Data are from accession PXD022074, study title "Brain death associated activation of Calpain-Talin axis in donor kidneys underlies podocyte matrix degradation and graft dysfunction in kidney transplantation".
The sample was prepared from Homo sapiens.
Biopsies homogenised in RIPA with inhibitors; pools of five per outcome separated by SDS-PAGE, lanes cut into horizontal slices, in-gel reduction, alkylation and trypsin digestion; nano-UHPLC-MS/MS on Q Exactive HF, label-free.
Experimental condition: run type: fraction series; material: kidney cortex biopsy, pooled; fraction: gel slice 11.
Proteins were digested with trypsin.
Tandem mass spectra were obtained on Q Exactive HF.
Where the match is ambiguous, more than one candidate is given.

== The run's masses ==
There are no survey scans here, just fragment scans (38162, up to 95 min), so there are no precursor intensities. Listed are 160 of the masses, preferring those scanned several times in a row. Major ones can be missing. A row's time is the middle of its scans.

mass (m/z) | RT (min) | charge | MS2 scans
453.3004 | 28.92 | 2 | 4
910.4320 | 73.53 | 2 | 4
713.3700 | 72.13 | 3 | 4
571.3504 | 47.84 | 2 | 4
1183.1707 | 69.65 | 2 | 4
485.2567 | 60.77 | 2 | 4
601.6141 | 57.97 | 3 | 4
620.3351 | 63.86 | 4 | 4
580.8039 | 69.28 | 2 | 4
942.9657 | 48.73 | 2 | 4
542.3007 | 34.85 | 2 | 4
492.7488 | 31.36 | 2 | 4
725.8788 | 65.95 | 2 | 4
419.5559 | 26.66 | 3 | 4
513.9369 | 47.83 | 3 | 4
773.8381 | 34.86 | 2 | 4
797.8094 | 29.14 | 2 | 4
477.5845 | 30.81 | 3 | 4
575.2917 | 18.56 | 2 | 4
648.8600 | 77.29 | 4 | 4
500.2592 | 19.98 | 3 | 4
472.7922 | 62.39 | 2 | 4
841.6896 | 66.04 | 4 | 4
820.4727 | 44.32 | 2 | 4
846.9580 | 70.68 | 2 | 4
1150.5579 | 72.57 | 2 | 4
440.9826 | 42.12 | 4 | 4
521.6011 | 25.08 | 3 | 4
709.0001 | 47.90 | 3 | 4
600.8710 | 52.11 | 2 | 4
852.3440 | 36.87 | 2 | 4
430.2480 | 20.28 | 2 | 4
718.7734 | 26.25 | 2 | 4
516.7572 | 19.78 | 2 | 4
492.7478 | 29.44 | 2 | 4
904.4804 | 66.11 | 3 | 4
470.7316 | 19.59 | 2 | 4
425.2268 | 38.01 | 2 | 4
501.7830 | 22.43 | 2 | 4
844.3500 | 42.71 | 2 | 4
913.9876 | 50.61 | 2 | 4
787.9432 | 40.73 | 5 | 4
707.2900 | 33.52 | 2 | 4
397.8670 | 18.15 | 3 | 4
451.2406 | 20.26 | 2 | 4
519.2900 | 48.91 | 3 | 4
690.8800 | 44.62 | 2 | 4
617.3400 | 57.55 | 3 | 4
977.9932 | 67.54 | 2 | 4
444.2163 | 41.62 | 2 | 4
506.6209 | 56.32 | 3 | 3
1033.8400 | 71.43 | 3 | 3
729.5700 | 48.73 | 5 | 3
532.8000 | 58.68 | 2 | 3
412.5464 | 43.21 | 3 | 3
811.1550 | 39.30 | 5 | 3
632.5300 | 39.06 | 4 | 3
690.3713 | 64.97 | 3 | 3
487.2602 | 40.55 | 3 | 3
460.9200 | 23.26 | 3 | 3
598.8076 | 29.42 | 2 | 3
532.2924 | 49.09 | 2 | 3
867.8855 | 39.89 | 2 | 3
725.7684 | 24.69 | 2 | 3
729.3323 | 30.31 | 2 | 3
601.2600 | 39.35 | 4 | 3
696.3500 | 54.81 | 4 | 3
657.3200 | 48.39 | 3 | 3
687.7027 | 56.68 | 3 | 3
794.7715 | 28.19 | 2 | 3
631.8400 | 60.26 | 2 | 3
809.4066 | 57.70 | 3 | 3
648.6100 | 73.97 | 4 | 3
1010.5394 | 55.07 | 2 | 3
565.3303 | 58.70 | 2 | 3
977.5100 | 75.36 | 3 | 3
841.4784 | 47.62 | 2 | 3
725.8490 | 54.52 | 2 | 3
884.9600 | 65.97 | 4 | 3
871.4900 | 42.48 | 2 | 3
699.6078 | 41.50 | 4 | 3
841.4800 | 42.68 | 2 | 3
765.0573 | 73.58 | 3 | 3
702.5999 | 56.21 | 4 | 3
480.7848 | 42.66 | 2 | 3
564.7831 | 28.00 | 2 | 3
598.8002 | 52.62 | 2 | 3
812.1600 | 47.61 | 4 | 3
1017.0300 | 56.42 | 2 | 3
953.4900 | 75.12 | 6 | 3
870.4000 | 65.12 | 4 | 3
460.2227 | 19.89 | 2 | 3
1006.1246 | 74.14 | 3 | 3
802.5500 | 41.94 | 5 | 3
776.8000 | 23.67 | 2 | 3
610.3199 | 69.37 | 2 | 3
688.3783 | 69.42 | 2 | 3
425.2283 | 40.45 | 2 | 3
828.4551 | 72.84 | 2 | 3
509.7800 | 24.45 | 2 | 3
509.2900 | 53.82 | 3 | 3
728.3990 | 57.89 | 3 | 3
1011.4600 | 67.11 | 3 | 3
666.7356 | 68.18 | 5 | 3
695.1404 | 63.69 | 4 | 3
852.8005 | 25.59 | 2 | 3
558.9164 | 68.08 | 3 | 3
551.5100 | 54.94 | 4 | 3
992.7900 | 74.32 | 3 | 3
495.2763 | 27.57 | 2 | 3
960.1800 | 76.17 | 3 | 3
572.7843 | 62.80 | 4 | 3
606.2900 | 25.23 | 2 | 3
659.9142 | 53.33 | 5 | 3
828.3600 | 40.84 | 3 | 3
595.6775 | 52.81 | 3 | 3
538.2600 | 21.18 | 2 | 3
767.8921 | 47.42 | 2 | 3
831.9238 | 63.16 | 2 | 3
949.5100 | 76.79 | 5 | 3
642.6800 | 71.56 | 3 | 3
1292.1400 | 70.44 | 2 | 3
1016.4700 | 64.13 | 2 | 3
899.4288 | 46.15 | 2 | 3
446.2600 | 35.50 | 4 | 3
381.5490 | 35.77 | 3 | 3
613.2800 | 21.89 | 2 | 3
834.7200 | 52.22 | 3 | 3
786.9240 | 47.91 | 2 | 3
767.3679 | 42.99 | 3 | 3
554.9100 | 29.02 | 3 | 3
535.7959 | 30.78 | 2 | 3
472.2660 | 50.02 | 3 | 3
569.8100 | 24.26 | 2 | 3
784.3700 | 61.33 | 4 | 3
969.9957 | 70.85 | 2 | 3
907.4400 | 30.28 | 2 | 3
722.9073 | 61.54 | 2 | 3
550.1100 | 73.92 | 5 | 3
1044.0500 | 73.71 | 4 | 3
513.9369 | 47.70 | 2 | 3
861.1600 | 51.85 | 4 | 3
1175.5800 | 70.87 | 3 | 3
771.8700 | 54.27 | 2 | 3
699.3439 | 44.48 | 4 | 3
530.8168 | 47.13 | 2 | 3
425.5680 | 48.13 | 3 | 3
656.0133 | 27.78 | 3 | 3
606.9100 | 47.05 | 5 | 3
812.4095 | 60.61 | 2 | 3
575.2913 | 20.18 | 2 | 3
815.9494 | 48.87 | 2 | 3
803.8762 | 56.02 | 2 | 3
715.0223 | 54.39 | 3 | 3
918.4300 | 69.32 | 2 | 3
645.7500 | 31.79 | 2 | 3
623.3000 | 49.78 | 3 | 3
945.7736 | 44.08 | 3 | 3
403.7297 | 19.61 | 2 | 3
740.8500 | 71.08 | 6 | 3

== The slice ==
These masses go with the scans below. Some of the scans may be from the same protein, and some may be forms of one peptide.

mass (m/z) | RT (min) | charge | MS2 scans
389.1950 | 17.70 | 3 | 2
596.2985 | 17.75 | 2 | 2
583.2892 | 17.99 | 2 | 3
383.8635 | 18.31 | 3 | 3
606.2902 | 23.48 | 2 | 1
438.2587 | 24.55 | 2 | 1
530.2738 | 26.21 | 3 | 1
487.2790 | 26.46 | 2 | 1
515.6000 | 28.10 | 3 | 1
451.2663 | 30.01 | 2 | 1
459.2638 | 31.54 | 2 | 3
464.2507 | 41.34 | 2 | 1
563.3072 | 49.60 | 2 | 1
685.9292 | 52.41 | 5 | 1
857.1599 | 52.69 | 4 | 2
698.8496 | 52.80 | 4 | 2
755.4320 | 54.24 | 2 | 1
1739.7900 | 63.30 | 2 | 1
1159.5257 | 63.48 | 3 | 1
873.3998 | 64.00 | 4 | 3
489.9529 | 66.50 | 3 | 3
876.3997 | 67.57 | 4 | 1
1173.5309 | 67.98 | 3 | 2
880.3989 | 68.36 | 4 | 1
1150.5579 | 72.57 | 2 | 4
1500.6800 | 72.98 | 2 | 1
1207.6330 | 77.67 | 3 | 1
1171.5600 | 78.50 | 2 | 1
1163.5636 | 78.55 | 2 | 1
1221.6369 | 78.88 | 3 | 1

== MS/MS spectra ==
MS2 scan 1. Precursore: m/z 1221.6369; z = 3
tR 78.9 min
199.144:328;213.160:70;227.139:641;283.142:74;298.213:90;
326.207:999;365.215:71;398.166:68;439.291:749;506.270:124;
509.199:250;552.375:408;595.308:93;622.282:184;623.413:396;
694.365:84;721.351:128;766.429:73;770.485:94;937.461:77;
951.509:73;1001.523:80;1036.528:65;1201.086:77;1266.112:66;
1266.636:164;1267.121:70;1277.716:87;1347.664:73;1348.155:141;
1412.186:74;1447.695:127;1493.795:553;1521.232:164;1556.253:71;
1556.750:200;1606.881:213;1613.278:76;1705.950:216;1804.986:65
Peptide call: (ac)-ALVLIAFAQYLQQC(cam)PFEDHVKLVNEVTEFAK (very likely, 90%)
Peak labels:
199.144:328 "a2";213.160:70 "internal-LV";227.139:641 "b2";283.142:74 "?";298.213:90 "a3";
326.207:999 "b3";365.215:71 "y3";398.166:68 "?";439.291:749 "b4";506.270:124 "?";
509.199:250 "?";552.375:408 "b5";595.308:93 "y5";622.282:184 "?";623.413:396 "b6";
694.365:84 "?";721.351:128 "?";766.429:73 "?";770.485:94 "b7";937.461:77 "y8";
951.509:73 "?";1001.523:80 "y17++";1036.528:65 "y9";1201.086:77 "y20-NH3++";1266.112:66 "?";
1266.636:164 "?";1267.121:70 "?";1277.716:87 "y11";1347.664:73 "y22++";1348.155:141 "y22++ 13C";
1412.186:74 "?";1447.695:127 "?";1493.795:553 "?";1521.232:164 "?";1556.253:71 "y26++";
1556.750:200 "y26++ 13C";1606.881:213 "?";1613.278:76 "?";1705.950:216 "?";1804.986:65 "?"

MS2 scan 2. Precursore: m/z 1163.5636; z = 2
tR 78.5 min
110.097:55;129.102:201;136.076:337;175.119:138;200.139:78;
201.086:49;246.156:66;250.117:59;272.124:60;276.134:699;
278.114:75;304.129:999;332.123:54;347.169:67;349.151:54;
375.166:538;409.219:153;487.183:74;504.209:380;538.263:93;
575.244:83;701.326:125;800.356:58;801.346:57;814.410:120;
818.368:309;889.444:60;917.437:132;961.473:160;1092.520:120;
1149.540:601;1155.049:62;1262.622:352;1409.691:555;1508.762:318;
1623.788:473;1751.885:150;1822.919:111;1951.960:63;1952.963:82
Peptide call: (+26)-NYAEAKDVFLGMFLYEYAR (very likely, 90%)
Peak labels:
110.097:55 "?";129.102:201 "?";136.076:337 "imm. Y";175.119:138 "y1";200.139:78 "internal-AK";
201.086:49 "internal-AE";246.156:66 "y2";250.117:59 "?";272.124:60 "internal-AEA";276.134:699 "a2";
278.114:75 "?";304.129:999 "b2";332.123:54 "?";347.169:67 "a3";349.151:54 "?";
375.166:538 "b3";409.219:153 "y3";487.183:74 "b4-NH3";504.209:380 "b4";538.263:93 "y4";
575.244:83 "b5";701.326:125 "y5";800.356:58 "b7-H2O";801.346:57 "b7-NH3";814.410:120 "y6";
818.368:309 "b7";889.444:60 "a8";917.437:132 "b8";961.473:160 "y7";1092.520:120 "y8";
1149.540:601 "y9";1155.049:62 "precursor-NH3++";1262.622:352 "y10";1409.691:555 "y11";1508.762:318 "y12";
1623.788:473 "y13";1751.885:150 "y14";1822.919:111 "y15";1951.960:63 "y16";1952.963:82 "y16 13C"

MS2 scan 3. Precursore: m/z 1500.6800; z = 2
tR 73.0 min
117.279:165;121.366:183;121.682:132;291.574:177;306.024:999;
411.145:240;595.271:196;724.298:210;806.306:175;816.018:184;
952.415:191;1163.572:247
Peptide call: (+26)-SHC(cam)IAEVENDEMPADLPSLAADFVESK (toss-up, 40%); or something unlisted (toss-up, 60%)
Peak labels:
117.279:165 "?";121.366:183 "?";121.682:132 "?";291.574:177 "?";306.024:999 "?";
411.145:240 "b3";595.271:196 "b5";724.298:210 "b6";806.306:175 "?";816.018:184 "?";
952.415:191 "b8";1163.572:247 "y11"

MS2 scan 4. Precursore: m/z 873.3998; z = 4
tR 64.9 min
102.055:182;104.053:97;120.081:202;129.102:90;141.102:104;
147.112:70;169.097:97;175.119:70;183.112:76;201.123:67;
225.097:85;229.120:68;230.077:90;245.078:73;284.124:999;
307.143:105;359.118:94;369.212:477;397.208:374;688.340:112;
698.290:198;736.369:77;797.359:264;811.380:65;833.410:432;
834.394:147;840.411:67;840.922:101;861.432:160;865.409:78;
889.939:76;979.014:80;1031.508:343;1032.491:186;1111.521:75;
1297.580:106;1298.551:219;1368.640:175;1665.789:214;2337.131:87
Peptide call: SHC(cam)IAEVE(me)NDEMPADLPSLAADFVESKDVC(cam)K (long shot, 15%); or SHC(cam)IAEVENDE(me)MPADLPSLAADFVESKDVC(cam)K (long shot, 15%); or SHC(cam)IAEVEND(me)EMPADLPSLAADFVESKDVC(cam)K (long shot, 10%); or something unlisted (toss-up, 60%)
Peak labels (top candidate):
102.055:182 "imm. E";104.053:97 "imm. M";120.081:202 "imm. F";129.102:90 "y1-H2O";141.102:104 "?";
147.112:70 "y1";169.097:97 "?";175.119:70 "?";183.112:76 "?";201.123:67 "?";
225.097:85 "b2";229.120:68 "?";230.077:90 "?";245.078:73 "?";284.124:999 "internal-PAD";
307.143:105 "y2";359.118:94 "internal-NDE";369.212:477 "internal-PSLA";397.208:374 "internal-PADL";688.340:112 "?";
698.290:198 "b6";736.369:77 "y6";797.359:264 "b7";811.380:65 "?";833.410:432 "y15++";
834.394:147 "?";840.411:67 "?";840.922:101 "?";861.432:160 "?";865.409:78 "y7";
889.939:76 "y16++";979.014:80 "?";1031.508:343 "y19++";1032.491:186 "?";1111.521:75 "?";
1297.580:106 "?";1298.551:219 "?";1368.640:175 "y12";1665.789:214 "y15";2337.131:87 "?"

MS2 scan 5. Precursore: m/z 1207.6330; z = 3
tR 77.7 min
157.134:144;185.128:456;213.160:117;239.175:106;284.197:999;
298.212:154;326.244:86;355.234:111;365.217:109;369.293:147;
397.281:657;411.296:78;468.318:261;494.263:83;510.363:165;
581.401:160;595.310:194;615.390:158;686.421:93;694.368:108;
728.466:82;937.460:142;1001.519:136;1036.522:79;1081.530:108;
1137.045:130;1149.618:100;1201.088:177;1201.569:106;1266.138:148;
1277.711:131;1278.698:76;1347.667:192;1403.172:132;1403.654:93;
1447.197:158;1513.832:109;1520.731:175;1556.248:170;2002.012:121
Against scan 1, the neutral mass is about 42.01 Da lighter. Recurring here: scan 1's y3, y5, y8, y9, y11, y17++, y22++ and y26++. Shifted by that mass: scan 1's b2 to 185.128, b3 to 284.197, b4 to 397.281, b5 to 510.363, b6 to 581.401.
Peptide call: ALVLIAFAQYLQQC(cam)PFEDHVKLVNEVTEFAK (near certain, 99%)
Peak labels:
157.134:144 "a2";185.128:456 "b2";213.160:117 "internal-LV";239.175:106 "?";284.197:999 "b3";
298.212:154 "internal-LIA";326.244:86 "internal-LVL";355.234:111 "?";365.217:109 "y3";369.293:147 "?";
397.281:657 "b4";411.296:78 "?";468.318:261 "?";494.263:83 "y4";510.363:165 "b5";
581.401:160 "b6";595.310:194 "y5";615.390:158 "?";686.421:93 "?";694.368:108 "y6";
728.466:82 "b7";937.460:142 "y8";1001.519:136 "y17++";1036.522:79 "y9";1081.530:108 "y18++";
1137.045:130 "y19-NH3++";1149.618:100 "y10";1201.088:177 "y20-NH3++";1201.569:106 "?";1266.138:148 "y21++";
1277.711:131 "y11";1278.698:76 "?";1347.667:192 "y22++";1403.172:132 "y23-NH3++";1403.654:93 "?";
1447.197:158 "y24++";1513.832:109 "y13";1520.731:175 "y25++";1556.248:170 "y26++";2002.012:121 "y17"

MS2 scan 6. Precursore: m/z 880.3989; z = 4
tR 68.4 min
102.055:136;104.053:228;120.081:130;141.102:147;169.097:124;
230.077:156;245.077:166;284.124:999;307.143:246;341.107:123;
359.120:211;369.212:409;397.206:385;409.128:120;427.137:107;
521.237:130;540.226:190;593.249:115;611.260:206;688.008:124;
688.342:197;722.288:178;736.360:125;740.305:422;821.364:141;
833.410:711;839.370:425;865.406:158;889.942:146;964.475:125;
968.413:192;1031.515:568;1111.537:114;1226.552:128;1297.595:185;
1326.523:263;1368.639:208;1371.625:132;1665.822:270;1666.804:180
Peptide call: (ac)-SHC(cam)IAEVENDEMPADLPSLAADFVESKDVC(cam)K (very likely, 90%)
Peak labels:
102.055:136 "a1";104.053:228 "imm. M";120.081:130 "imm. F";141.102:147 "internal-PA-CO";169.097:124 "internal-PA";
230.077:156 "internal-ND";245.077:166 "internal-DE";284.124:999 "internal-PAD";307.143:246 "y2";341.107:123 "internal-END-H2O";
359.120:211 "internal-END";369.212:409 "internal-PSLA";397.206:385 "internal-PADL";409.128:120 "b3-H2O";427.137:107 "b3";
521.237:130 "y4";540.226:190 "b4";593.249:115 "b5-H2O";611.260:206 "b5";688.008:124 "y19+++";
688.342:197 "y19+++ 13C";722.288:178 "b6-H2O";736.360:125 "y6";740.305:422 "b6";821.364:141 "b7-H2O";
833.410:711 "y15++";839.370:425 "b7";865.406:158 "y7";889.942:146 "y16++";964.475:125 "y8";
968.413:192 "b8";1031.515:568 "y19++";1111.537:114 "y9";1226.552:128 "y10";1297.595:185 "y11";
1326.523:263 "b11";1368.639:208 "y12";1371.625:132 "?";1665.822:270 "y15";1666.804:180 "?"

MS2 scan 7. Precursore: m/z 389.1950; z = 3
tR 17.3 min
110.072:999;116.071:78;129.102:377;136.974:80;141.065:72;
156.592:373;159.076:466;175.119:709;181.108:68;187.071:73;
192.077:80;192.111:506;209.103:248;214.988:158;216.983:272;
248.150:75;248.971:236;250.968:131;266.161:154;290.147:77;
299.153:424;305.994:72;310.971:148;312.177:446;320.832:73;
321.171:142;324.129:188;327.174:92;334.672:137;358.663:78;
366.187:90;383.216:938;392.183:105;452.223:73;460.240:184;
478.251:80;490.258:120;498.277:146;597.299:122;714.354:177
Peptide call: unknown

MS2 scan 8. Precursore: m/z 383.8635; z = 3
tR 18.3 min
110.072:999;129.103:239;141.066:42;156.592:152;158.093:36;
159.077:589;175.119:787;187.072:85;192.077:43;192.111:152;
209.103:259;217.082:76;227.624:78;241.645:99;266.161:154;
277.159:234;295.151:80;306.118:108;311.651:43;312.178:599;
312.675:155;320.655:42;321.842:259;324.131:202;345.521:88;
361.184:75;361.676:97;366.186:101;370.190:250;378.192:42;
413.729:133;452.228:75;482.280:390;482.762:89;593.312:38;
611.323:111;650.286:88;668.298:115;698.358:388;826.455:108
Peptide call: DAHKSEVAHR (near certain, 99%)
Peak labels:
110.072:999 "imm. H";129.103:239 "?";141.066:42 "?";156.592:152 "y2++";158.093:36 "y1-NH3";
159.077:589 "a2";175.119:787 "y1";187.072:85 "b2";192.077:43 "?";192.111:152 "y3++";
209.103:259 "internal-AH";217.082:76 "internal-SE";227.624:78 "?";241.645:99 "y4++";266.161:154 "internal-HK";
277.159:234 "?";295.151:80 "y2-NH3";306.118:108 "b3-H2O";311.651:43 "?";312.178:599 "y2";
312.675:155 "?";320.655:42 "?";321.842:259 "y8+++";324.131:202 "b3";345.521:88 "y9+++";
361.184:75 "?";361.676:97 "?";366.186:101 "y3-NH3";370.190:250 "?";378.192:42 "precursor-NH3+++";
413.729:133 "y7++";452.228:75 "b4";482.280:390 "y4";482.762:89 "?";593.312:38 "y5-H2O";
611.323:111 "y5";650.286:88 "b6-H2O";668.298:115 "b6";698.358:388 "y6";826.455:108 "y7"

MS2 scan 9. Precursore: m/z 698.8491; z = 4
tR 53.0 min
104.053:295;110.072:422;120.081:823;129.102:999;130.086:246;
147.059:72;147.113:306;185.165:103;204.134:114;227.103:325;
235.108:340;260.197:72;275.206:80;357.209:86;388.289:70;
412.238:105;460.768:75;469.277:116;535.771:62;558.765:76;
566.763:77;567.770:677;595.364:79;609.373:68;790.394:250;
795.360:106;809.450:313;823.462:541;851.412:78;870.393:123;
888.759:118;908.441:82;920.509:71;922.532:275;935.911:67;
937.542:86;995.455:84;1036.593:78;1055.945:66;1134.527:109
Peptide call: LVRPE(me)VDVMC(cam)TAFHDNEETFLKK (long shot, 15%); or LVR(me)PEVDVMC(cam)TAFHDNEETFLKK (long shot, 15%); or LVRPEVD(me)VMC(cam)TAFHDNEETFLKK (long shot, 5%); or something unlisted (likely, 65%)
Peak labels (top candidate):
104.053:295 "imm. M";110.072:422 "imm. H";120.081:823 "imm. F";129.102:999 "y1-H2O";130.086:246 "y1-NH3";
147.059:72 "?";147.113:306 "y1";185.165:103 "a2";204.134:114 "?";227.103:325 "?";
235.108:340 "?";260.197:72 "?";275.206:80 "y2";357.209:86 "?";388.289:70 "y3";
412.238:105 "b7++";460.768:75 "?";469.277:116 "?";535.771:62 "?";558.765:76 "?";
566.763:77 "?";567.770:677 "?";595.364:79 "?";609.373:68 "b5";790.394:250 "y13++";
795.360:106 "?";809.450:313 "?";823.462:541 "b7";851.412:78 "?";870.393:123 "y14++";
888.759:118 "?";908.441:82 "?";920.509:71 "?";922.532:275 "b8";935.911:67 "y15++";
937.542:86 "?";995.455:84 "?";1036.593:78 "?";1055.945:66 "?";1134.527:109 "?"

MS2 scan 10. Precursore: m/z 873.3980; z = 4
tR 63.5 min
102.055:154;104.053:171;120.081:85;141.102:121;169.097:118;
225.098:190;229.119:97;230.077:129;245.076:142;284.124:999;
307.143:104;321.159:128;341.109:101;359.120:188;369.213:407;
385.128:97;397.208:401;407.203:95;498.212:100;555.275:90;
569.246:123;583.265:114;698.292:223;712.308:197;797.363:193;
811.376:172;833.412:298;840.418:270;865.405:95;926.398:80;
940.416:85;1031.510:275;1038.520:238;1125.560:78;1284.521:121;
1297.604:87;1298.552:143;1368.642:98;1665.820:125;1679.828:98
Peptide call: SHC(cam)IAEVENDEMPADLPSLAADFVESKDVC(pam)K (toss-up, 40%); or something unlisted (toss-up, 60%)
Peak labels:
102.055:154 "imm. E";104.053:171 "imm. M";120.081:85 "imm. F";141.102:121 "?";169.097:118 "?";
225.098:190 "b2";229.119:97 "?";230.077:129 "?";245.076:142 "?";284.124:999 "internal-PAD";
307.143:104 "?";321.159:128 "y2";341.109:101 "internal-END-H2O";359.120:188 "internal-END";369.213:407 "internal-PSLA";
385.128:97 "b3";397.208:401 "internal-PADL";407.203:95 "?";498.212:100 "b4";555.275:90 "internal-PSLAAD";
569.246:123 "b5";583.265:114 "?";698.292:223 "b6";712.308:197 "?";797.363:193 "b7";
811.376:172 "?";833.412:298 "?";840.418:270 "y15++";865.405:95 "?";926.398:80 "b8";
940.416:85 "?";1031.510:275 "?";1038.520:238 "y19++";1125.560:78 "y9";1284.521:121 "b11";
1297.604:87 "?";1298.552:143 "?";1368.642:98 "?";1665.820:125 "?";1679.828:98 "y15"

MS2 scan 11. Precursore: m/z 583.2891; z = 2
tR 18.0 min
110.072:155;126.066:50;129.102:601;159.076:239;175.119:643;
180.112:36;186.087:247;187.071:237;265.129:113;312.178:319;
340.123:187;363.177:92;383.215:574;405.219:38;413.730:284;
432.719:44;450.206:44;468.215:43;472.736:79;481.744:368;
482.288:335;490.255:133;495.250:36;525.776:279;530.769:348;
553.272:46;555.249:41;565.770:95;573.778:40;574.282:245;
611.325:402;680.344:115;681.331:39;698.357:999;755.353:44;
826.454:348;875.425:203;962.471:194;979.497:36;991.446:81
Relative to scan 8, the neutral mass is about 15.99 Da heavier. Recurring here: scan 8's b2, y1, y2, y4, y5, y6, y7 and y7++. Shifted by that mass: that scan's b3 to 340.123, b4 to 468.215.
Peptide call: DAH(ox)KSEVAHR (very likely, 90%)
Peak labels:
110.072:155 "imm. H";126.066:50 "?";129.102:601 "?";159.076:239 "a2";175.119:643 "y1";
180.112:36 "?";186.087:247 "?";187.071:237 "b2";265.129:113 "?";312.178:319 "y2";
340.123:187 "b3";363.177:92 "?";383.215:574 "y3";405.219:38 "y7-NH3++";413.730:284 "y7++";
432.719:44 "?";450.206:44 "b4-H2O";468.215:43 "b4";472.736:79 "?";481.744:368 "y8-NH3++";
482.288:335 "y4";490.255:133 "y8++";495.250:36 "?";525.776:279 "y9++";530.769:348 "?";
553.272:46 "?";555.249:41 "b5";565.770:95 "?";573.778:40 "?";574.282:245 "precursor-H2O++";
611.325:402 "y5";680.344:115 "y6-H2O";681.331:39 "y6-NH3";698.357:999 "y6";755.353:44 "?";
826.454:348 "y7";875.425:203 "?";962.471:194 "y8-NH3";979.497:36 "y8";991.446:81 "b9"

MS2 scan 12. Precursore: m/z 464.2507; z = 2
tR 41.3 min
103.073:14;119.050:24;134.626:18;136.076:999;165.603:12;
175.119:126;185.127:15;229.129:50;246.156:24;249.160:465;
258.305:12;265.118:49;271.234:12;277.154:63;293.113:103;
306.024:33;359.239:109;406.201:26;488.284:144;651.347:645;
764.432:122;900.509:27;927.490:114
Peptide call: YLYEIAR (near certain, 99%)
Peak labels:
103.073:14 "?";119.050:24 "?";134.626:18 "?";136.076:999 "imm. Y";165.603:12 "?";
175.119:126 "y1";185.127:15 "internal-IA";229.129:50 "y2-NH3";246.156:24 "y2";249.160:465 "a2";
258.305:12 "?";265.118:49 "internal-YE-CO";271.234:12 "?";277.154:63 "b2";293.113:103 "internal-YE";
306.024:33 "?";359.239:109 "y3";406.201:26 "internal-LYE";488.284:144 "y4";651.347:645 "y5";
764.432:122 "y6";900.509:27 "?";927.490:114 "precursor"

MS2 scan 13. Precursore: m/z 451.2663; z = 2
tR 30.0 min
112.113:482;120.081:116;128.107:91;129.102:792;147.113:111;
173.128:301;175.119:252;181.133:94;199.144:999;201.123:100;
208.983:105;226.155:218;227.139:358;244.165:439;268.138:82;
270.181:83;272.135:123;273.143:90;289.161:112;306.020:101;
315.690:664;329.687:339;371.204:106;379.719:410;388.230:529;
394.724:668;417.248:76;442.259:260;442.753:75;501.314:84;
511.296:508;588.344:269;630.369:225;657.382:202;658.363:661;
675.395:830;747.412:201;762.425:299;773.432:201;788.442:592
Peptide call: not identified

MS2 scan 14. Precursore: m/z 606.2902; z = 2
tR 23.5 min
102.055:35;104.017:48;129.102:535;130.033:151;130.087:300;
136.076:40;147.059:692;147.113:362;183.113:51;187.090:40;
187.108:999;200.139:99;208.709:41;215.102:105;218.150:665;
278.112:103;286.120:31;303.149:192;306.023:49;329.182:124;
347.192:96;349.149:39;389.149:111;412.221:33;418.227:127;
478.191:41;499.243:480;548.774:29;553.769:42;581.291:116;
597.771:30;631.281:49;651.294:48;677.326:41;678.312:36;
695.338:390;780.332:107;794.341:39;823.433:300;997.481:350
Peptide call: DVC(pam)KNYAEAK (very likely, 90%)
Peak labels:
102.055:35 "imm. E";104.017:48 "?";129.102:535 "y1-H2O";130.033:151 "?";130.087:300 "y1-NH3";
136.076:40 "imm. Y";147.059:692 "?";147.113:362 "y1";183.113:51 "?";187.090:40 "?";
187.108:999 "a2";200.139:99 "y2-H2O";208.709:41 "?";215.102:105 "b2";218.150:665 "y2";
278.112:103 "internal-NY";286.120:31 "?";303.149:192 "internal-C(pam)K";306.023:49 "?";329.182:124 "y3-H2O";
347.192:96 "y3";349.149:39 "internal-NYA";389.149:111 "b3";412.221:33 "y7++";418.227:127 "y4";
478.191:41 "internal-NYAE";499.243:480 "y8++";548.774:29 "y9++";553.769:42 "?";581.291:116 "y5";
597.771:30 "precursor-NH3++";631.281:49 "b5";651.294:48 "?";677.326:41 "y6-H2O";678.312:36 "y6-NH3";
695.338:390 "y6";780.332:107 "?";794.341:39 "b6";823.433:300 "y7";997.481:350 "y8"

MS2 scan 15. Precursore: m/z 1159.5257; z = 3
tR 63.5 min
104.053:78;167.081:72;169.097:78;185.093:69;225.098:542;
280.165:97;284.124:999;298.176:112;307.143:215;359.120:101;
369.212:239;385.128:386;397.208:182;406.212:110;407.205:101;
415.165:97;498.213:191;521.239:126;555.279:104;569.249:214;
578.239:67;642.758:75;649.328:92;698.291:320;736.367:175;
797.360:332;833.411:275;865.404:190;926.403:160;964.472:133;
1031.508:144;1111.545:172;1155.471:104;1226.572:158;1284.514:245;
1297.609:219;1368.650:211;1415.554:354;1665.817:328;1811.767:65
Against scan 6, this peptide measures about 42.01 Da lighter. Recurring here: scan 6's y8, y9, y10, y11, y12, y15, y15++ and y19++. Shifted by that mass: scan 6's b3 to 385.128, b4 to 498.213, b5 to 569.249, b6 to 698.291, b7 to 797.360.
Peptide call: SHC(cam)IAEVENDEMPADLPSLAADFVESKDVC(cam)K (near certain, 99%)
Peak labels:
104.053:78 "imm. M";167.081:72 "internal-PS-H2O";169.097:78 "internal-PA";185.093:69 "internal-PS";225.098:542 "b2";
280.165:97 "internal-LPS-H2O";284.124:999 "internal-PAD";298.176:112 "internal-LPS";307.143:215 "y2";359.120:101 "internal-END";
369.212:239 "internal-PSLA";385.128:386 "b3";397.208:182 "internal-PADL";406.212:110 "y3";407.205:101 "?";
415.165:97 "internal-MPAD";498.213:191 "b4";521.239:126 "y4";555.279:104 "internal-PSLAAD";569.249:214 "b5";
578.239:67 "b10++";642.758:75 "b11++";649.328:92 "y5";698.291:320 "b6";736.367:175 "y6";
797.360:332 "b7";833.411:275 "y15++";865.404:190 "y7";926.403:160 "b8";964.472:133 "y8";
1031.508:144 "y19++";1111.545:172 "y9";1155.471:104 "b10";1226.572:158 "y10";1284.514:245 "b11";
1297.609:219 "y11";1368.650:211 "y12";1415.554:354 "b12";1665.817:328 "y15";1811.767:65 "b16"

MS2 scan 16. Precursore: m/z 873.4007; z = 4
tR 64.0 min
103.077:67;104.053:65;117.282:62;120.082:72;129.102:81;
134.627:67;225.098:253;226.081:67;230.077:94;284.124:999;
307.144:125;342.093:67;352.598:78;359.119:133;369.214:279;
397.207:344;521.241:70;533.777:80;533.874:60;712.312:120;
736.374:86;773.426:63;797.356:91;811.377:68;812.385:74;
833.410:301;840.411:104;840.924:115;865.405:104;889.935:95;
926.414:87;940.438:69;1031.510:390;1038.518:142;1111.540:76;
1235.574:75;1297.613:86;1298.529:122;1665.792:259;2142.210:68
Peptide call: SHC(cam)IAE(me)VENDEMPADLPSLAADFVESKDVC(cam)K (long shot, 35%); or something unlisted (likely, 65%)
Peak labels:
103.077:67 "?";104.053:65 "imm. M";117.282:62 "?";120.082:72 "imm. F";129.102:81 "y1-H2O";
134.627:67 "?";225.098:253 "b2";226.081:67 "?";230.077:94 "internal-ND";284.124:999 "internal-PAD";
307.144:125 "y2";342.093:67 "?";352.598:78 "?";359.119:133 "internal-END";369.214:279 "internal-PSLA";
397.207:344 "internal-PADL";521.241:70 "y4";533.777:80 "?";533.874:60 "?";712.312:120 "b6";
736.374:86 "y6";773.426:63 "?";797.356:91 "?";811.377:68 "b7";812.385:74 "?";
833.410:301 "y15++";840.411:104 "?";840.924:115 "?";865.405:104 "y7";889.935:95 "?";
926.414:87 "?";940.438:69 "b8";1031.510:390 "y19++";1038.518:142 "?";1111.540:76 "y9";
1235.574:75 "?";1297.613:86 "y11";1298.529:122 "b11";1665.792:259 "y15";2142.210:68 "?"

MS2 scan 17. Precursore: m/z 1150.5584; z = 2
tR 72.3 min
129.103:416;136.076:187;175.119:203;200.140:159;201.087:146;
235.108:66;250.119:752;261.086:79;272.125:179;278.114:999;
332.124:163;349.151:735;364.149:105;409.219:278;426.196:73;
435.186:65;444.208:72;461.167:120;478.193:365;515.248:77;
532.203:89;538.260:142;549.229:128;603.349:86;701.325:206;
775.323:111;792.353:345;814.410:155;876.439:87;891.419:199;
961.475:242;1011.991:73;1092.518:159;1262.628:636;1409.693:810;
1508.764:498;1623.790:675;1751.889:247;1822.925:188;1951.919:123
Against scan 2, the neutral mass is about 26.01 Da lighter. Recurring here: that scan's y7, y8, y10, y11, y12, y13, y14 and y15. Shifted by that mass: scan 2's b2 to 278.114, b3 to 349.151, b4 to 478.193, b5 to 549.229, b7 to 792.353.
Peptide call: NYAEAKDVFLGMFLYEYAR (near certain, 99%)
Peak labels:
129.103:416 "?";136.076:187 "imm. Y";175.119:203 "y1";200.140:159 "internal-AK";201.087:146 "internal-AE";
235.108:66 "internal-YA";250.119:752 "a2";261.086:79 "b2-NH3";272.125:179 "internal-AEA";278.114:999 "b2";
332.124:163 "b3-NH3";349.151:735 "b3";364.149:105 "internal-YAE";409.219:278 "y3";426.196:73 "?";
435.186:65 "internal-YAEA";444.208:72 "internal-EAKD";461.167:120 "b4-NH3";478.193:365 "b4";515.248:77 "?";
532.203:89 "b5-NH3";538.260:142 "y4";549.229:128 "b5";603.349:86 "?";701.325:206 "y5";
775.323:111 "b7-NH3";792.353:345 "b7";814.410:155 "y6";876.439:87 "y14++";891.419:199 "b8";
961.475:242 "y7";1011.991:73 "?";1092.518:159 "y8";1262.628:636 "y10";1409.693:810 "y11";
1508.764:498 "y12";1623.790:675 "y13";1751.889:247 "y14";1822.925:188 "y15";1951.919:123 "?"

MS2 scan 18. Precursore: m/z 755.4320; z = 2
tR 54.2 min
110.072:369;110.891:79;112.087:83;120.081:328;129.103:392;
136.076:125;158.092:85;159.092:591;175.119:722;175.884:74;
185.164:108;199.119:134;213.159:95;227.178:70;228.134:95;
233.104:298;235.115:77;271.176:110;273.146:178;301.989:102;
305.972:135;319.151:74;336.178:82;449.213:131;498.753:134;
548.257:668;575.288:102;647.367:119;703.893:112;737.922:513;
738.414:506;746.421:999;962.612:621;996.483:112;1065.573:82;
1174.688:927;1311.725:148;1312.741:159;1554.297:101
Peptide call: (ac)-RHPDYSVVLLLR (very likely, 90%)
Peak labels:
110.072:369 "imm. H";110.891:79 "?";112.087:83 "imm. R-NH3";120.081:328 "?";129.103:392 "?";
136.076:125 "imm. Y";158.092:85 "y1-NH3";159.092:591 "?";175.119:722 "y1";175.884:74 "?";
185.164:108 "internal-VL-CO";199.119:134 "b1";213.159:95 "internal-VL";227.178:70 "internal-LL";228.134:95 "?";
233.104:298 "?";235.115:77 "?";271.176:110 "y2-NH3";273.146:178 "?";301.989:102 "?";
305.972:135 "?";319.151:74 "b2-NH3";336.178:82 "b2";449.213:131 "b7++";498.753:134 "b8++";
548.257:668 "b4";575.288:102 "?";647.367:119 "y11-H2O++";703.893:112 "?";737.922:513 "?";
738.414:506 "?";746.421:999 "precursor-H2O++";962.612:621 "y8";996.483:112 "b8";1065.573:82 "?";
1174.688:927 "y10";1311.725:148 "y11";1312.741:159 "?";1554.297:101 "?"

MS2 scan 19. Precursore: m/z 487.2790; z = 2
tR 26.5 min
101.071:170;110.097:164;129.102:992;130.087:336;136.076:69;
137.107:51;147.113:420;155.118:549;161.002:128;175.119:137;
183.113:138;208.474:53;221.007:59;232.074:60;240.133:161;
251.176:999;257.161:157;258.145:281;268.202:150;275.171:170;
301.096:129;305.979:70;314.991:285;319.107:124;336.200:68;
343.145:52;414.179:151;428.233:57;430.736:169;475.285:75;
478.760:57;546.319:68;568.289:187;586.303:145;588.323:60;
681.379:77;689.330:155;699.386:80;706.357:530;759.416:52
Peptide call: (+26)-LKC(cam)ASLQK (very likely, 90%)
Peak labels:
101.071:170 "imm. Q";110.097:164 "?";129.102:992 "y1-H2O";130.087:336 "y1-NH3";136.076:69 "?";
137.107:51 "?";147.113:420 "y1";155.118:549 "?";161.002:128 "?";175.119:137 "?";
183.113:138 "?";208.474:53 "?";221.007:59 "?";232.074:60 "internal-C(cam)A";240.133:161 "?";
251.176:999 "b2-NH3";257.161:157 "y2-H2O";258.145:281 "y2-NH3";268.202:150 "b2";275.171:170 "y2";
301.096:129 "internal-C(cam)AS-H2O";305.979:70 "?";314.991:285 "?";319.107:124 "internal-C(cam)AS";336.200:68 "?";
343.145:52 "?";414.179:151 "?";428.233:57 "b3";430.736:169 "?";475.285:75 "y4";
478.760:57 "?";546.319:68 "y5";568.289:187 "b5-H2O";586.303:145 "b5";588.323:60 "?";
681.379:77 "b6-H2O";689.330:155 "y6-NH3";699.386:80 "b6";706.357:530 "y6";759.416:52 "?"

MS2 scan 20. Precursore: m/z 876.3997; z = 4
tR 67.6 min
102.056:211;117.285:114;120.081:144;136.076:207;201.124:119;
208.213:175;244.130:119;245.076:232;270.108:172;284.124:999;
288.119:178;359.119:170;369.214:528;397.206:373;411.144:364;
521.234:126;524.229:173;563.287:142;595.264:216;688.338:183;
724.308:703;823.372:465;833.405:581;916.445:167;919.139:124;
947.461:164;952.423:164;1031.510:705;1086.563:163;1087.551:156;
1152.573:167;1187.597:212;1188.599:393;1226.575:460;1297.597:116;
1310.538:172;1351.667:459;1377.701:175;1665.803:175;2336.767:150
Peptide call: (+26)-SHC(cam)IAEVENDEMPADLPSLAADFVESKDVC(cam)K (toss-up, 40%); or something unlisted (toss-up, 60%)
Peak labels:
102.056:211 "imm. E";117.285:114 "?";120.081:144 "imm. F";136.076:207 "?";201.124:119 "internal-SL";
208.213:175 "?";244.130:119 "internal-KD";245.076:232 "internal-DE";270.108:172 "?";284.124:999 "internal-PAD";
288.119:178 "?";359.119:170 "internal-END";369.214:528 "internal-PSLA";397.206:373 "internal-PADL";411.144:364 "b3";
521.234:126 "y4";524.229:173 "b4";563.287:142 "?";595.264:216 "b5";688.338:183 "?";
724.308:703 "b6";823.372:465 "b7";833.405:581 "y15++";916.445:167 "?";919.139:124 "?";
947.461:164 "y17++";952.423:164 "b8";1031.510:705 "y19++";1086.563:163 "?";1087.551:156 "?";
1152.573:167 "?";1187.597:212 "?";1188.599:393 "?";1226.575:460 "y10";1297.597:116 "y11";
1310.538:172 "b11";1351.667:459 "?";1377.701:175 "?";1665.803:175 "y15";2336.767:150 "?"

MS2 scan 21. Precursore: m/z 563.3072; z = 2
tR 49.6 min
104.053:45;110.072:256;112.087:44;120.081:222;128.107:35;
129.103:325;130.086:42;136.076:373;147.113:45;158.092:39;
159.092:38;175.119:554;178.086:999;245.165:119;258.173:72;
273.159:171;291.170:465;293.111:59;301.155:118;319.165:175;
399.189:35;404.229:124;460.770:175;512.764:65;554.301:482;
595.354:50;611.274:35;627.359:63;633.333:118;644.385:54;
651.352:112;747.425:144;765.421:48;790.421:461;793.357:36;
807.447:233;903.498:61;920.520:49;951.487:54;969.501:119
Peptide call: (ac)-YLYEIARR (very likely, 85%); or something unlisted (long shot, 15%)
Peak labels:
104.053:45 "?";110.072:256 "?";112.087:44 "imm. R-NH3";120.081:222 "?";128.107:35 "?";
129.103:325 "?";130.086:42 "?";136.076:373 "imm. Y";147.113:45 "?";158.092:39 "y1-NH3";
159.092:38 "?";175.119:554 "y1";178.086:999 "a1";245.165:119 "?";258.173:72 "y4++";
273.159:171 "?";291.170:465 "a2";293.111:59 "internal-YE";301.155:118 "b2-H2O";319.165:175 "b2";
399.189:35 "?";404.229:124 "y6++";460.770:175 "y7++";512.764:65 "?";554.301:482 "precursor-H2O++";
595.354:50 "?";611.274:35 "b4";627.359:63 "y5-NH3";633.333:118 "?";644.385:54 "y5";
651.352:112 "?";747.425:144 "?";765.421:48 "?";790.421:461 "y6-NH3";793.357:36 "?";
807.447:233 "y6";903.498:61 "y7-NH3";920.520:49 "y7";951.487:54 "b7";969.501:119 "?"

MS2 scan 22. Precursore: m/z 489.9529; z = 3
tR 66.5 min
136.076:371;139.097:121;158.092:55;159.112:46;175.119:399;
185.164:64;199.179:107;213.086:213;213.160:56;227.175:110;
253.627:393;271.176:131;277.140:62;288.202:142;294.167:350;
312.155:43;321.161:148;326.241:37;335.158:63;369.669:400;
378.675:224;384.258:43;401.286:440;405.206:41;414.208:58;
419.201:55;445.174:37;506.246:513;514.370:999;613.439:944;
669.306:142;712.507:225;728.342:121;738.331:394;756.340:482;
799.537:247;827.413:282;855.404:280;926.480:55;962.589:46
Relative to scan 18, the neutral mass is about 42.01 Da lighter. Recurring here: that scan's y1. Moved by the same mass: that scan's b2 to 294.167, b4 to 506.246.
Peptide call: RHPDYSVVLLLR (near certain, 99%)
Peak labels:
136.076:371 "imm. Y";139.097:121 "?";158.092:55 "y1-NH3";159.112:46 "?";175.119:399 "y1";
185.164:64 "internal-VL-CO";199.179:107 "internal-LL-CO";213.086:213 "internal-PD";213.160:56 "internal-VL";227.175:110 "internal-LL";
253.627:393 "b4++";271.176:131 "y2-NH3";277.140:62 "b2-NH3";288.202:142 "y2";294.167:350 "b2";
312.155:43 "?";321.161:148 "?";326.241:37 "internal-VLL";335.158:63 "b5++";369.669:400 "b6-H2O++";
378.675:224 "b6++";384.258:43 "y3-NH3";401.286:440 "y3";405.206:41 "?";414.208:58 "?";
419.201:55 "b7-H2O++";445.174:37 "?";506.246:513 "b4";514.370:999 "y4";613.439:944 "y5";
669.306:142 "b5";712.507:225 "y6";728.342:121 "a6";738.331:394 "b6-H2O";756.340:482 "b6";
799.537:247 "y7";827.413:282 "a7";855.404:280 "b7";926.480:55 "?";962.589:46 "?"

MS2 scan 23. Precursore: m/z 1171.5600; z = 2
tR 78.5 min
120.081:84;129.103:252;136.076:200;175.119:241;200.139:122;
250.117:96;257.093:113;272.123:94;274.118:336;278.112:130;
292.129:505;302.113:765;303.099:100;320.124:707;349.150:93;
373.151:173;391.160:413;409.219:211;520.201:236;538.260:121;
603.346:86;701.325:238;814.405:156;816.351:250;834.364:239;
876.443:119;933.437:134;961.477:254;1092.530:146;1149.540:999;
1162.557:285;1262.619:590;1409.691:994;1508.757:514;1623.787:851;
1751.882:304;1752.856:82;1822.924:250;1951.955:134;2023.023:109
Compared with scan 17, this peptide measures about 42.00 Da heavier. The peaks in common include scan 17's y8, y10, y11, y12, y13, y14, y14++ and y15. Shifted by that mass: scan 17's b2 to 320.124, b3 to 391.160, b4 to 520.201, b7 to 834.364, b8 to 933.437.
Peptide call: (ac)-NYAEAKDVFLGMFLYEYAR (very likely, 85%); or something unlisted (long shot, 15%)
Peak labels:
120.081:84 "imm. F";129.103:252 "?";136.076:200 "imm. Y";175.119:241 "y1";200.139:122 "internal-AK";
250.117:96 "?";257.093:113 "?";272.123:94 "internal-AEA";274.118:336 "?";278.112:130 "?";
292.129:505 "a2";302.113:765 "b2-H2O";303.099:100 "b2-NH3";320.124:707 "b2";349.150:93 "?";
373.151:173 "b3-H2O";391.160:413 "b3";409.219:211 "y3";520.201:236 "b4";538.260:121 "y4";
603.346:86 "?";701.325:238 "y5";814.405:156 "y6";816.351:250 "b7-H2O";834.364:239 "b7";
876.443:119 "y14++";933.437:134 "b8";961.477:254 "y7";1092.530:146 "y8";1149.540:999 "y9";
1162.557:285 "precursor-H2O++";1262.619:590 "y10";1409.691:994 "y11";1508.757:514 "y12";1623.787:851 "y13";
1751.882:304 "y14";1752.856:82 "?";1822.924:250 "y15";1951.955:134 "y16";2023.023:109 "y17"

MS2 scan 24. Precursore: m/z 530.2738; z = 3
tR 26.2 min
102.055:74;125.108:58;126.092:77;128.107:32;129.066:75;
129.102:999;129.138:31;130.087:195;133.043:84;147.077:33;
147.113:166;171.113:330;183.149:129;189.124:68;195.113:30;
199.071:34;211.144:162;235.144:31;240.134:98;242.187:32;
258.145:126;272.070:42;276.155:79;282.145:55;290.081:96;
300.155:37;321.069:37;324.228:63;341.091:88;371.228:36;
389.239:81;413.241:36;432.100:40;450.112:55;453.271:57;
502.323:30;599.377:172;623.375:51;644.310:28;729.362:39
Peptide call: (ac)-LKEC(cam)C(cam)EKPLLEK (likely, 70%); or LKEC(cam)C(cam)EK(ac)PLLEK (long shot, 10%); or something unlisted (long shot, 20%)
Peak labels (top candidate):
102.055:74 "imm. E";125.108:58 "?";126.092:77 "?";128.107:32 "a1";129.066:75 "?";
129.102:999 "y1-H2O";129.138:31 "?";130.087:195 "y1-NH3";133.043:84 "imm. C(cam)";147.077:33 "?";
147.113:166 "y1";171.113:330 "?";183.149:129 "?";189.124:68 "?";195.113:30 "?";
199.071:34 "?";211.144:162 "?";235.144:31 "?";240.134:98 "?";242.187:32 "?";
258.145:126 "y2-H2O";272.070:42 "?";276.155:79 "y2";282.145:55 "?";290.081:96 "?";
300.155:37 "?";321.069:37 "?";324.228:63 "internal-PLL";341.091:88 "?";371.228:36 "y3-H2O";
389.239:81 "y3";413.241:36 "b3";432.100:40 "internal-EC(cam)C(cam)-H2O";450.112:55 "internal-EC(cam)C(cam)";453.271:57 "internal-PLLE";
502.323:30 "y4";599.377:172 "y5";623.375:51 "?";644.310:28 "y10-H2O++";729.362:39 "?"

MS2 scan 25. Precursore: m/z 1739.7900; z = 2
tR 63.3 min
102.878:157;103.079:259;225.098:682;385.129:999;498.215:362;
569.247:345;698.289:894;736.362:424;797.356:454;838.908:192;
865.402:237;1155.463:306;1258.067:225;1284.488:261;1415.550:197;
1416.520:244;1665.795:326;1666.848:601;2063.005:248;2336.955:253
Peptide call: SHC(cam)IAEVENDEMPADLPSLAADFVESKDVC(cam)K picked at isotope +2 (very likely, 90%)
Peak labels:
102.878:157 "?";103.079:259 "?";225.098:682 "b2";385.129:999 "b3";498.215:362 "b4";
569.247:345 "b5";698.289:894 "b6";736.362:424 "y6";797.356:454 "b7";838.908:192 "?";
865.402:237 "y7";1155.463:306 "b10";1258.067:225 "?";1284.488:261 "?";1415.550:197 "b12";
1416.520:244 "?";1665.795:326 "y15";1666.848:601 "?";2063.005:248 "?";2336.955:253 "?"

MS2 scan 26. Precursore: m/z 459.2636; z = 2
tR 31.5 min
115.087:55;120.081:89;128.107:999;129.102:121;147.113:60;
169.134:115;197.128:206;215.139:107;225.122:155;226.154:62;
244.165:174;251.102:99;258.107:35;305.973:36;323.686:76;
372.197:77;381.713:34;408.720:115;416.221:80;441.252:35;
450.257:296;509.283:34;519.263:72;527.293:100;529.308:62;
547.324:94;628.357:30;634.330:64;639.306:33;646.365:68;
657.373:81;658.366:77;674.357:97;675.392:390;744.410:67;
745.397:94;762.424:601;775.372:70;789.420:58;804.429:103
Peptide call: (ac)-LSQRFPK (likely, 80%); or something unlisted (long shot, 20%)
Peak labels:
115.087:55 "?";120.081:89 "imm. F";128.107:999 "a1";129.102:121 "y1-H2O";147.113:60 "y1";
169.134:115 "?";197.128:206 "?";215.139:107 "a2";225.122:155 "b2-H2O";226.154:62 "y2-H2O";
244.165:174 "y2";251.102:99 "?";258.107:35 "?";305.973:36 "?";323.686:76 "?";
372.197:77 "internal-SQR";381.713:34 "y6++";408.720:115 "?";416.221:80 "?";441.252:35 "?";
450.257:296 "precursor-H2O++";509.283:34 "b4-H2O";519.263:72 "internal-SQRF";527.293:100 "b4";529.308:62 "?";
547.324:94 "?";628.357:30 "?";634.330:64 "?";639.306:33 "?";646.365:68 "a5";
657.373:81 "?";658.366:77 "y5-NH3";674.357:97 "b5";675.392:390 "y5";744.410:67 "y6-H2O";
745.397:94 "y6-NH3";762.424:601 "y6";775.372:70 "?";789.420:58 "?";804.429:103 "?"

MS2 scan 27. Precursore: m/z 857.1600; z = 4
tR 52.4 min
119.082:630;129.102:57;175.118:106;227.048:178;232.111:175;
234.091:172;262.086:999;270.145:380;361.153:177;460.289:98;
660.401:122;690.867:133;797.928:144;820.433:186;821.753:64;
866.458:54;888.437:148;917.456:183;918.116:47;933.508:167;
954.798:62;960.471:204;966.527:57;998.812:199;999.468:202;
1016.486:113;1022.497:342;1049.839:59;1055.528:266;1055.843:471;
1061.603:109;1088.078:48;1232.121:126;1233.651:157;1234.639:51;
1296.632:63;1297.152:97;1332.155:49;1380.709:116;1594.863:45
Peptide call: TC(cam)VADESAENC(pam)DKSLHTLFGDKLC(cam)TVATLR (likely, 70%); or something unlisted (long shot, 30%)
Peak labels:
119.082:630 "?";129.102:57 "?";175.118:106 "y1";227.048:178 "?";232.111:175 "?";
234.091:172 "a2";262.086:999 "b2";270.145:380 "?";361.153:177 "b3";460.289:98 "y4";
660.401:122 "y6";690.867:133 "y12++";797.928:144 "y14++";820.433:186 "y7";821.753:64 "y21+++";
866.458:54 "y15++";888.437:148 "y23+++";917.456:183 "y24+++";918.116:47 "?";933.508:167 "y8";
954.798:62 "?";960.471:204 "y25+++";966.527:57 "y17++";998.812:199 "y26+++";999.468:202 "?";
1016.486:113 "?";1022.497:342 "y27+++";1049.839:59 "?";1055.528:266 "y28+++";1055.843:471 "?";
1061.603:109 "y9";1088.078:48 "y19++";1232.121:126 "y21++";1233.651:157 "y11";1234.639:51 "?";
1296.632:63 "y22++";1297.152:97 "?";1332.155:49 "y23++";1380.709:116 "y12";1594.863:45 "y14"

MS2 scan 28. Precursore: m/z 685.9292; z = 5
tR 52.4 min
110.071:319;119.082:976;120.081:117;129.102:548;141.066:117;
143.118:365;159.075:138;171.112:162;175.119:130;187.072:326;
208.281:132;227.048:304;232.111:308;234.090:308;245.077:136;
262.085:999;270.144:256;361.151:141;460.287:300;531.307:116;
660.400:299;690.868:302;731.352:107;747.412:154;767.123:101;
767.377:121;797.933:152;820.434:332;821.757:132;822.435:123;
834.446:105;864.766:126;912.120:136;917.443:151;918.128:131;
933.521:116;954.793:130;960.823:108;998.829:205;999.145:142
Peptide call: TC(cam)VADESAENC(pam)DKSLHTLFGDKLC(cam)TVATLR (toss-up, 60%); or something unlisted (toss-up, 40%)
Peak labels:
110.071:319 "imm. H";119.082:976 "?";120.081:117 "imm. F";129.102:548 "?";141.066:117 "internal-SA-H2O";
143.118:365 "internal-VA-CO";159.075:138 "internal-SA";171.112:162 "internal-VA";175.119:130 "y1";187.072:326 "internal-AD";
208.281:132 "?";227.048:304 "?";232.111:308 "?";234.090:308 "a2";245.077:136 "internal-DE";
262.085:999 "b2";270.144:256 "?";361.151:141 "b3";460.287:300 "y4";531.307:116 "y9++";
660.400:299 "y6";690.868:302 "y12++";731.352:107 "?";747.412:154 "y13++";767.123:101 "?";
767.377:121 "?";797.933:152 "y14++";820.434:332 "y7";821.757:132 "y21+++";822.435:123 "?";
834.446:105 "?";864.766:126 "y22+++";912.120:136 "?";917.443:151 "y24+++";918.128:131 "?";
933.521:116 "y8";954.793:130 "?";960.823:108 "?";998.829:205 "y26+++";999.145:142 "?"

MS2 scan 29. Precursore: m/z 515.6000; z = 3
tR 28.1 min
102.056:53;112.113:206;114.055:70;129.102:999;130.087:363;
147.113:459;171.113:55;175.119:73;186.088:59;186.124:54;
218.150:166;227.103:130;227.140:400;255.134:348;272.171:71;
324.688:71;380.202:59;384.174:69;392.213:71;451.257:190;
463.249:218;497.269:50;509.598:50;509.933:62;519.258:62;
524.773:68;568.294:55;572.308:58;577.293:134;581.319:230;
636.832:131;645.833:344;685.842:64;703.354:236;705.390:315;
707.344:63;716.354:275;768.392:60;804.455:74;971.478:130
Peptide call: (+26)-LDELRDEGKASSAK (very likely, 85%); or something unlisted (long shot, 15%)
Peak labels:
102.056:53 "imm. E";112.113:206 "a1";114.055:70 "?";129.102:999 "y1-H2O";130.087:363 "y1-NH3";
147.113:459 "y1";171.113:55 "?";175.119:73 "?";186.088:59 "?";186.124:54 "internal-GK";
218.150:166 "y2";227.103:130 "?";227.140:400 "a2";255.134:348 "b2";272.171:71 "?";
324.688:71 "y7++";380.202:59 "y8-H2O++";384.174:69 "b3";392.213:71 "y4";451.257:190 "?";
463.249:218 "y5";497.269:50 "b4";509.598:50 "precursor-H2O+++";509.933:62 "precursor-NH3+++";519.258:62 "?";
524.773:68 "y10++";568.294:55 "b10-H2O++";572.308:58 "y11-H2O++";577.293:134 "b10++";581.319:230 "y11++";
636.832:131 "y12-H2O++";645.833:344 "y12++";685.842:64 "?";703.354:236 "y13++";705.390:315 "?";
707.344:63 "?";716.354:275 "?";768.392:60 "b6";804.455:74 "?";971.478:130 "?"

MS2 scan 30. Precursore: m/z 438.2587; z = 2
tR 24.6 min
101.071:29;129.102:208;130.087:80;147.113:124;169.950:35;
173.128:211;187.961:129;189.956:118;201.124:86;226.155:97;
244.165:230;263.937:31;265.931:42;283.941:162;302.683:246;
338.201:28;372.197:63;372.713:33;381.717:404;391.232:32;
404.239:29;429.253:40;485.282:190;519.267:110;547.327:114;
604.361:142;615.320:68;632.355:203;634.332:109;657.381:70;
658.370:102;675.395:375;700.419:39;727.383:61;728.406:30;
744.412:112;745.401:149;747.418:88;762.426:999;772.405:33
Peptide call: LSQRFPK (near certain, 99%)
Peak labels:
101.071:29 "imm. Q";129.102:208 "y1-H2O";130.087:80 "y1-NH3";147.113:124 "y1";169.950:35 "?";
173.128:211 "a2";187.961:129 "?";189.956:118 "?";201.124:86 "b2";226.155:97 "y2-H2O";
244.165:230 "y2";263.937:31 "?";265.931:42 "?";283.941:162 "?";302.683:246 "?";
338.201:28 "y5++";372.197:63 "internal-SQR";372.713:33 "y6-H2O++";381.717:404 "y6++";391.232:32 "y3";
404.239:29 "?";429.253:40 "precursor-H2O++";485.282:190 "b4";519.267:110 "internal-SQRF";547.327:114 "?";
604.361:142 "a5";615.320:68 "b5-NH3";632.355:203 "b5";634.332:109 "?";657.381:70 "?";
658.370:102 "y5-NH3";675.395:375 "y5";700.419:39 "?";727.383:61 "?";728.406:30 "?";
744.412:112 "y6-H2O";745.401:149 "y6-NH3";747.418:88 "?";762.426:999 "y6";772.405:33 "?"

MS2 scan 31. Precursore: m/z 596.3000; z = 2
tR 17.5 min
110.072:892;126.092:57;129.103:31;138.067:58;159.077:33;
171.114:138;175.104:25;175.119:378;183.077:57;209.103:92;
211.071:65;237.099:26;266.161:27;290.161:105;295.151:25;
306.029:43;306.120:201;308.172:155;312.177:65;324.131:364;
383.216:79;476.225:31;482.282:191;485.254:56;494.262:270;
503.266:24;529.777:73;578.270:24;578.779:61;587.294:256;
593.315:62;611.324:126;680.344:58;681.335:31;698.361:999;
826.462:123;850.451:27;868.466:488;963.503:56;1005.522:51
Against scan 8, the neutral mass is about 42.02 Da heavier. Shared peaks include scan 8's b3, y1, y2, y4, y5 and y6. Moved by the same mass: scan 8's y7 to 868.466.
Peptide call: DAHK(ac)SEVAHR (very likely, 90%)
Peak labels:
110.072:892 "imm. H";126.092:57 "imm. K(ac)-NH3";129.103:31 "?";138.067:58 "?";159.077:33 "a2";
171.114:138 "internal-VA";175.104:25 "?";175.119:378 "y1";183.077:57 "?";209.103:92 "internal-AH";
211.071:65 "?";237.099:26 "?";266.161:27 "?";290.161:105 "?";295.151:25 "y2-NH3";
306.029:43 "?";306.120:201 "b3-H2O";308.172:155 "internal-HK(ac)";312.177:65 "y2";324.131:364 "b3";
383.216:79 "y3";476.225:31 "b4-H2O";482.282:191 "y4";485.254:56 "?";494.262:270 "y8-H2O++";
503.266:24 "y8++";529.777:73 "y9-H2O++";578.270:24 "?";578.779:61 "?";587.294:256 "precursor-H2O++";
593.315:62 "y5-H2O";611.324:126 "y5";680.344:58 "y6-H2O";681.335:31 "y6-NH3";698.361:999 "y6";
826.462:123 "?";850.451:27 "y7-H2O";868.466:488 "y7";963.503:56 "?";1005.522:51 "y8"

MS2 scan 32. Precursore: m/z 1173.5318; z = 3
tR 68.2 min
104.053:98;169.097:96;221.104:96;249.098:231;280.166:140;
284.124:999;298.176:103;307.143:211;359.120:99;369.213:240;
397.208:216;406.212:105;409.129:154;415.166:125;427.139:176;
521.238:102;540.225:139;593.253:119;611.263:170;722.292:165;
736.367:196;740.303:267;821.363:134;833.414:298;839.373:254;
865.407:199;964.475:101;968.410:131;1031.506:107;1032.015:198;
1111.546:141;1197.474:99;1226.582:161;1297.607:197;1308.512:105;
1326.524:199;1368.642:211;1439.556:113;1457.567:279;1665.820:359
The same neutral mass as scan 6, at another charge and at about the same time. Shared peaks include scan 6's y7, y8, y9, y11, y12, y15, y15++ and y19++.
Peptide call: (ac)-SHC(cam)IAEVENDEMPADLPSLAADFVESKDVC(cam)K (very likely, 90%)
Peak labels:
104.053:98 "imm. M";169.097:96 "internal-PA";221.104:96 "?";249.098:231 "b2-H2O";280.166:140 "internal-LPS-H2O";
284.124:999 "internal-PAD";298.176:103 "internal-LPS";307.143:211 "y2";359.120:99 "internal-END";369.213:240 "internal-PSLA";
397.208:216 "internal-PADL";406.212:105 "y3";409.129:154 "b3-H2O";415.166:125 "internal-MPAD";427.139:176 "b3";
521.238:102 "y4";540.225:139 "b4";593.253:119 "b5-H2O";611.263:170 "b5";722.292:165 "b6-H2O";
736.367:196 "y6";740.303:267 "b6";821.363:134 "b7-H2O";833.414:298 "y15++";839.373:254 "b7";
865.407:199 "y7";964.475:101 "y8";968.410:131 "b8";1031.506:107 "y19++";1032.015:198 "y19++ 13C";
1111.546:141 "y9";1197.474:99 "b10";1226.582:161 "y10";1297.607:197 "y11";1308.512:105 "b11-H2O";
1326.524:199 "b11";1368.642:211 "y12";1439.556:113 "b12-H2O";1457.567:279 "b12";1665.820:359 "y15"

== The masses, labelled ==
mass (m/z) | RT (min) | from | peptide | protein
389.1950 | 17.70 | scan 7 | unassigned | -
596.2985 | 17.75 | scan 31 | DAHK(ac)SEVAHR | ALB
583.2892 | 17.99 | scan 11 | DAH(ox)KSEVAHR | ALB
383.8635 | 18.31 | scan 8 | DAHKSEVAHR | ALB
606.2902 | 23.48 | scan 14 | DVC(pam)KNYAEAK | ALB
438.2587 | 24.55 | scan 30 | LSQRFPK | ALB
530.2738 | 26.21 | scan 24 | (ac)-LKEC(cam)C(cam)EKPLLEK (uncertain) | ALB, if the peptide is right
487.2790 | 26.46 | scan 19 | (+26)-LKC(cam)ASLQK | ALB
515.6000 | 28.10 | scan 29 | (+26)-LDELRDEGKASSAK | ALB
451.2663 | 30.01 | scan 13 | unassigned | -
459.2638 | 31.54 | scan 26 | (ac)-LSQRFPK (uncertain) | ALB, if the peptide is right
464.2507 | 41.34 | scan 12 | YLYEIAR | ALB
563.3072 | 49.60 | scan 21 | (ac)-YLYEIARR | ALB
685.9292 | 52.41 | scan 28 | TC(cam)VADESAENC(pam)DKSLHTLFGDKLC(cam)TVATLR (uncertain) | ALB, if the peptide is right
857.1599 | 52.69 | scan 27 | TC(cam)VADESAENC(pam)DKSLHTLFGDKLC(cam)TVATLR (uncertain) | ALB, if the peptide is right
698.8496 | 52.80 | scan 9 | LVRPE(me)VDVMC(cam)TAFHDNEETFLKK (only a guess) | ALB, if the peptide is right
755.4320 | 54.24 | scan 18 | (ac)-RHPDYSVVLLLR | ALB
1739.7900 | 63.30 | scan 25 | SHC(cam)IAEVENDEMPADLPSLAADFVESKDVC(cam)K picked at isotope +2 | ALB
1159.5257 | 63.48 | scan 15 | SHC(cam)IAEVENDEMPADLPSLAADFVESKDVC(cam)K | ALB
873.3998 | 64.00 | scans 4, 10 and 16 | SHC(cam)IAEVENDEMPADLPSLAADFVESKDVC(pam)K (only a guess) | ALB, if the peptide is right
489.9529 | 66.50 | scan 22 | RHPDYSVVLLLR | ALB
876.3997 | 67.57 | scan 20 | (+26)-SHC(cam)IAEVENDEMPADLPSLAADFVESKDVC(cam)K (only a guess) | ALB, if the peptide is right
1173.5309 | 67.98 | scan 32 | (ac)-SHC(cam)IAEVENDEMPADLPSLAADFVESKDVC(cam)K | ALB
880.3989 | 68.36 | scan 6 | (ac)-SHC(cam)IAEVENDEMPADLPSLAADFVESKDVC(cam)K | ALB
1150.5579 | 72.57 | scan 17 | NYAEAKDVFLGMFLYEYAR | ALB
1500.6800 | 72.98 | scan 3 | (+26)-SHC(cam)IAEVENDEMPADLPSLAADFVESK (only a guess) | ALB, if the peptide is right
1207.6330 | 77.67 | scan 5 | ALVLIAFAQYLQQC(cam)PFEDHVKLVNEVTEFAK | ALB
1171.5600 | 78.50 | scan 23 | (ac)-NYAEAKDVFLGMFLYEYAR | ALB
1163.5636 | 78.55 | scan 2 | (+26)-NYAEAKDVFLGMFLYEYAR | ALB
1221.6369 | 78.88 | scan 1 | (ac)-ALVLIAFAQYLQQC(cam)PFEDHVKLVNEVTEFAK | ALB

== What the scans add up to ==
- Scans 1, 2, 5, 6, 8, 11, 12, 14, 15, 17, 18, 19, 21, 22, 23, 25, 29, 30, 31 and 32: 11 peptides of Albumin (ALB, P02768). These scans cover residues 25-34, 45-75, 162-169, 206-219, 222-229, 243-249 and 311-372 of its 609 residues. Scans 3, 4, 9, 10, 16, 20, 24, 26, 27 and 28 may belong here too.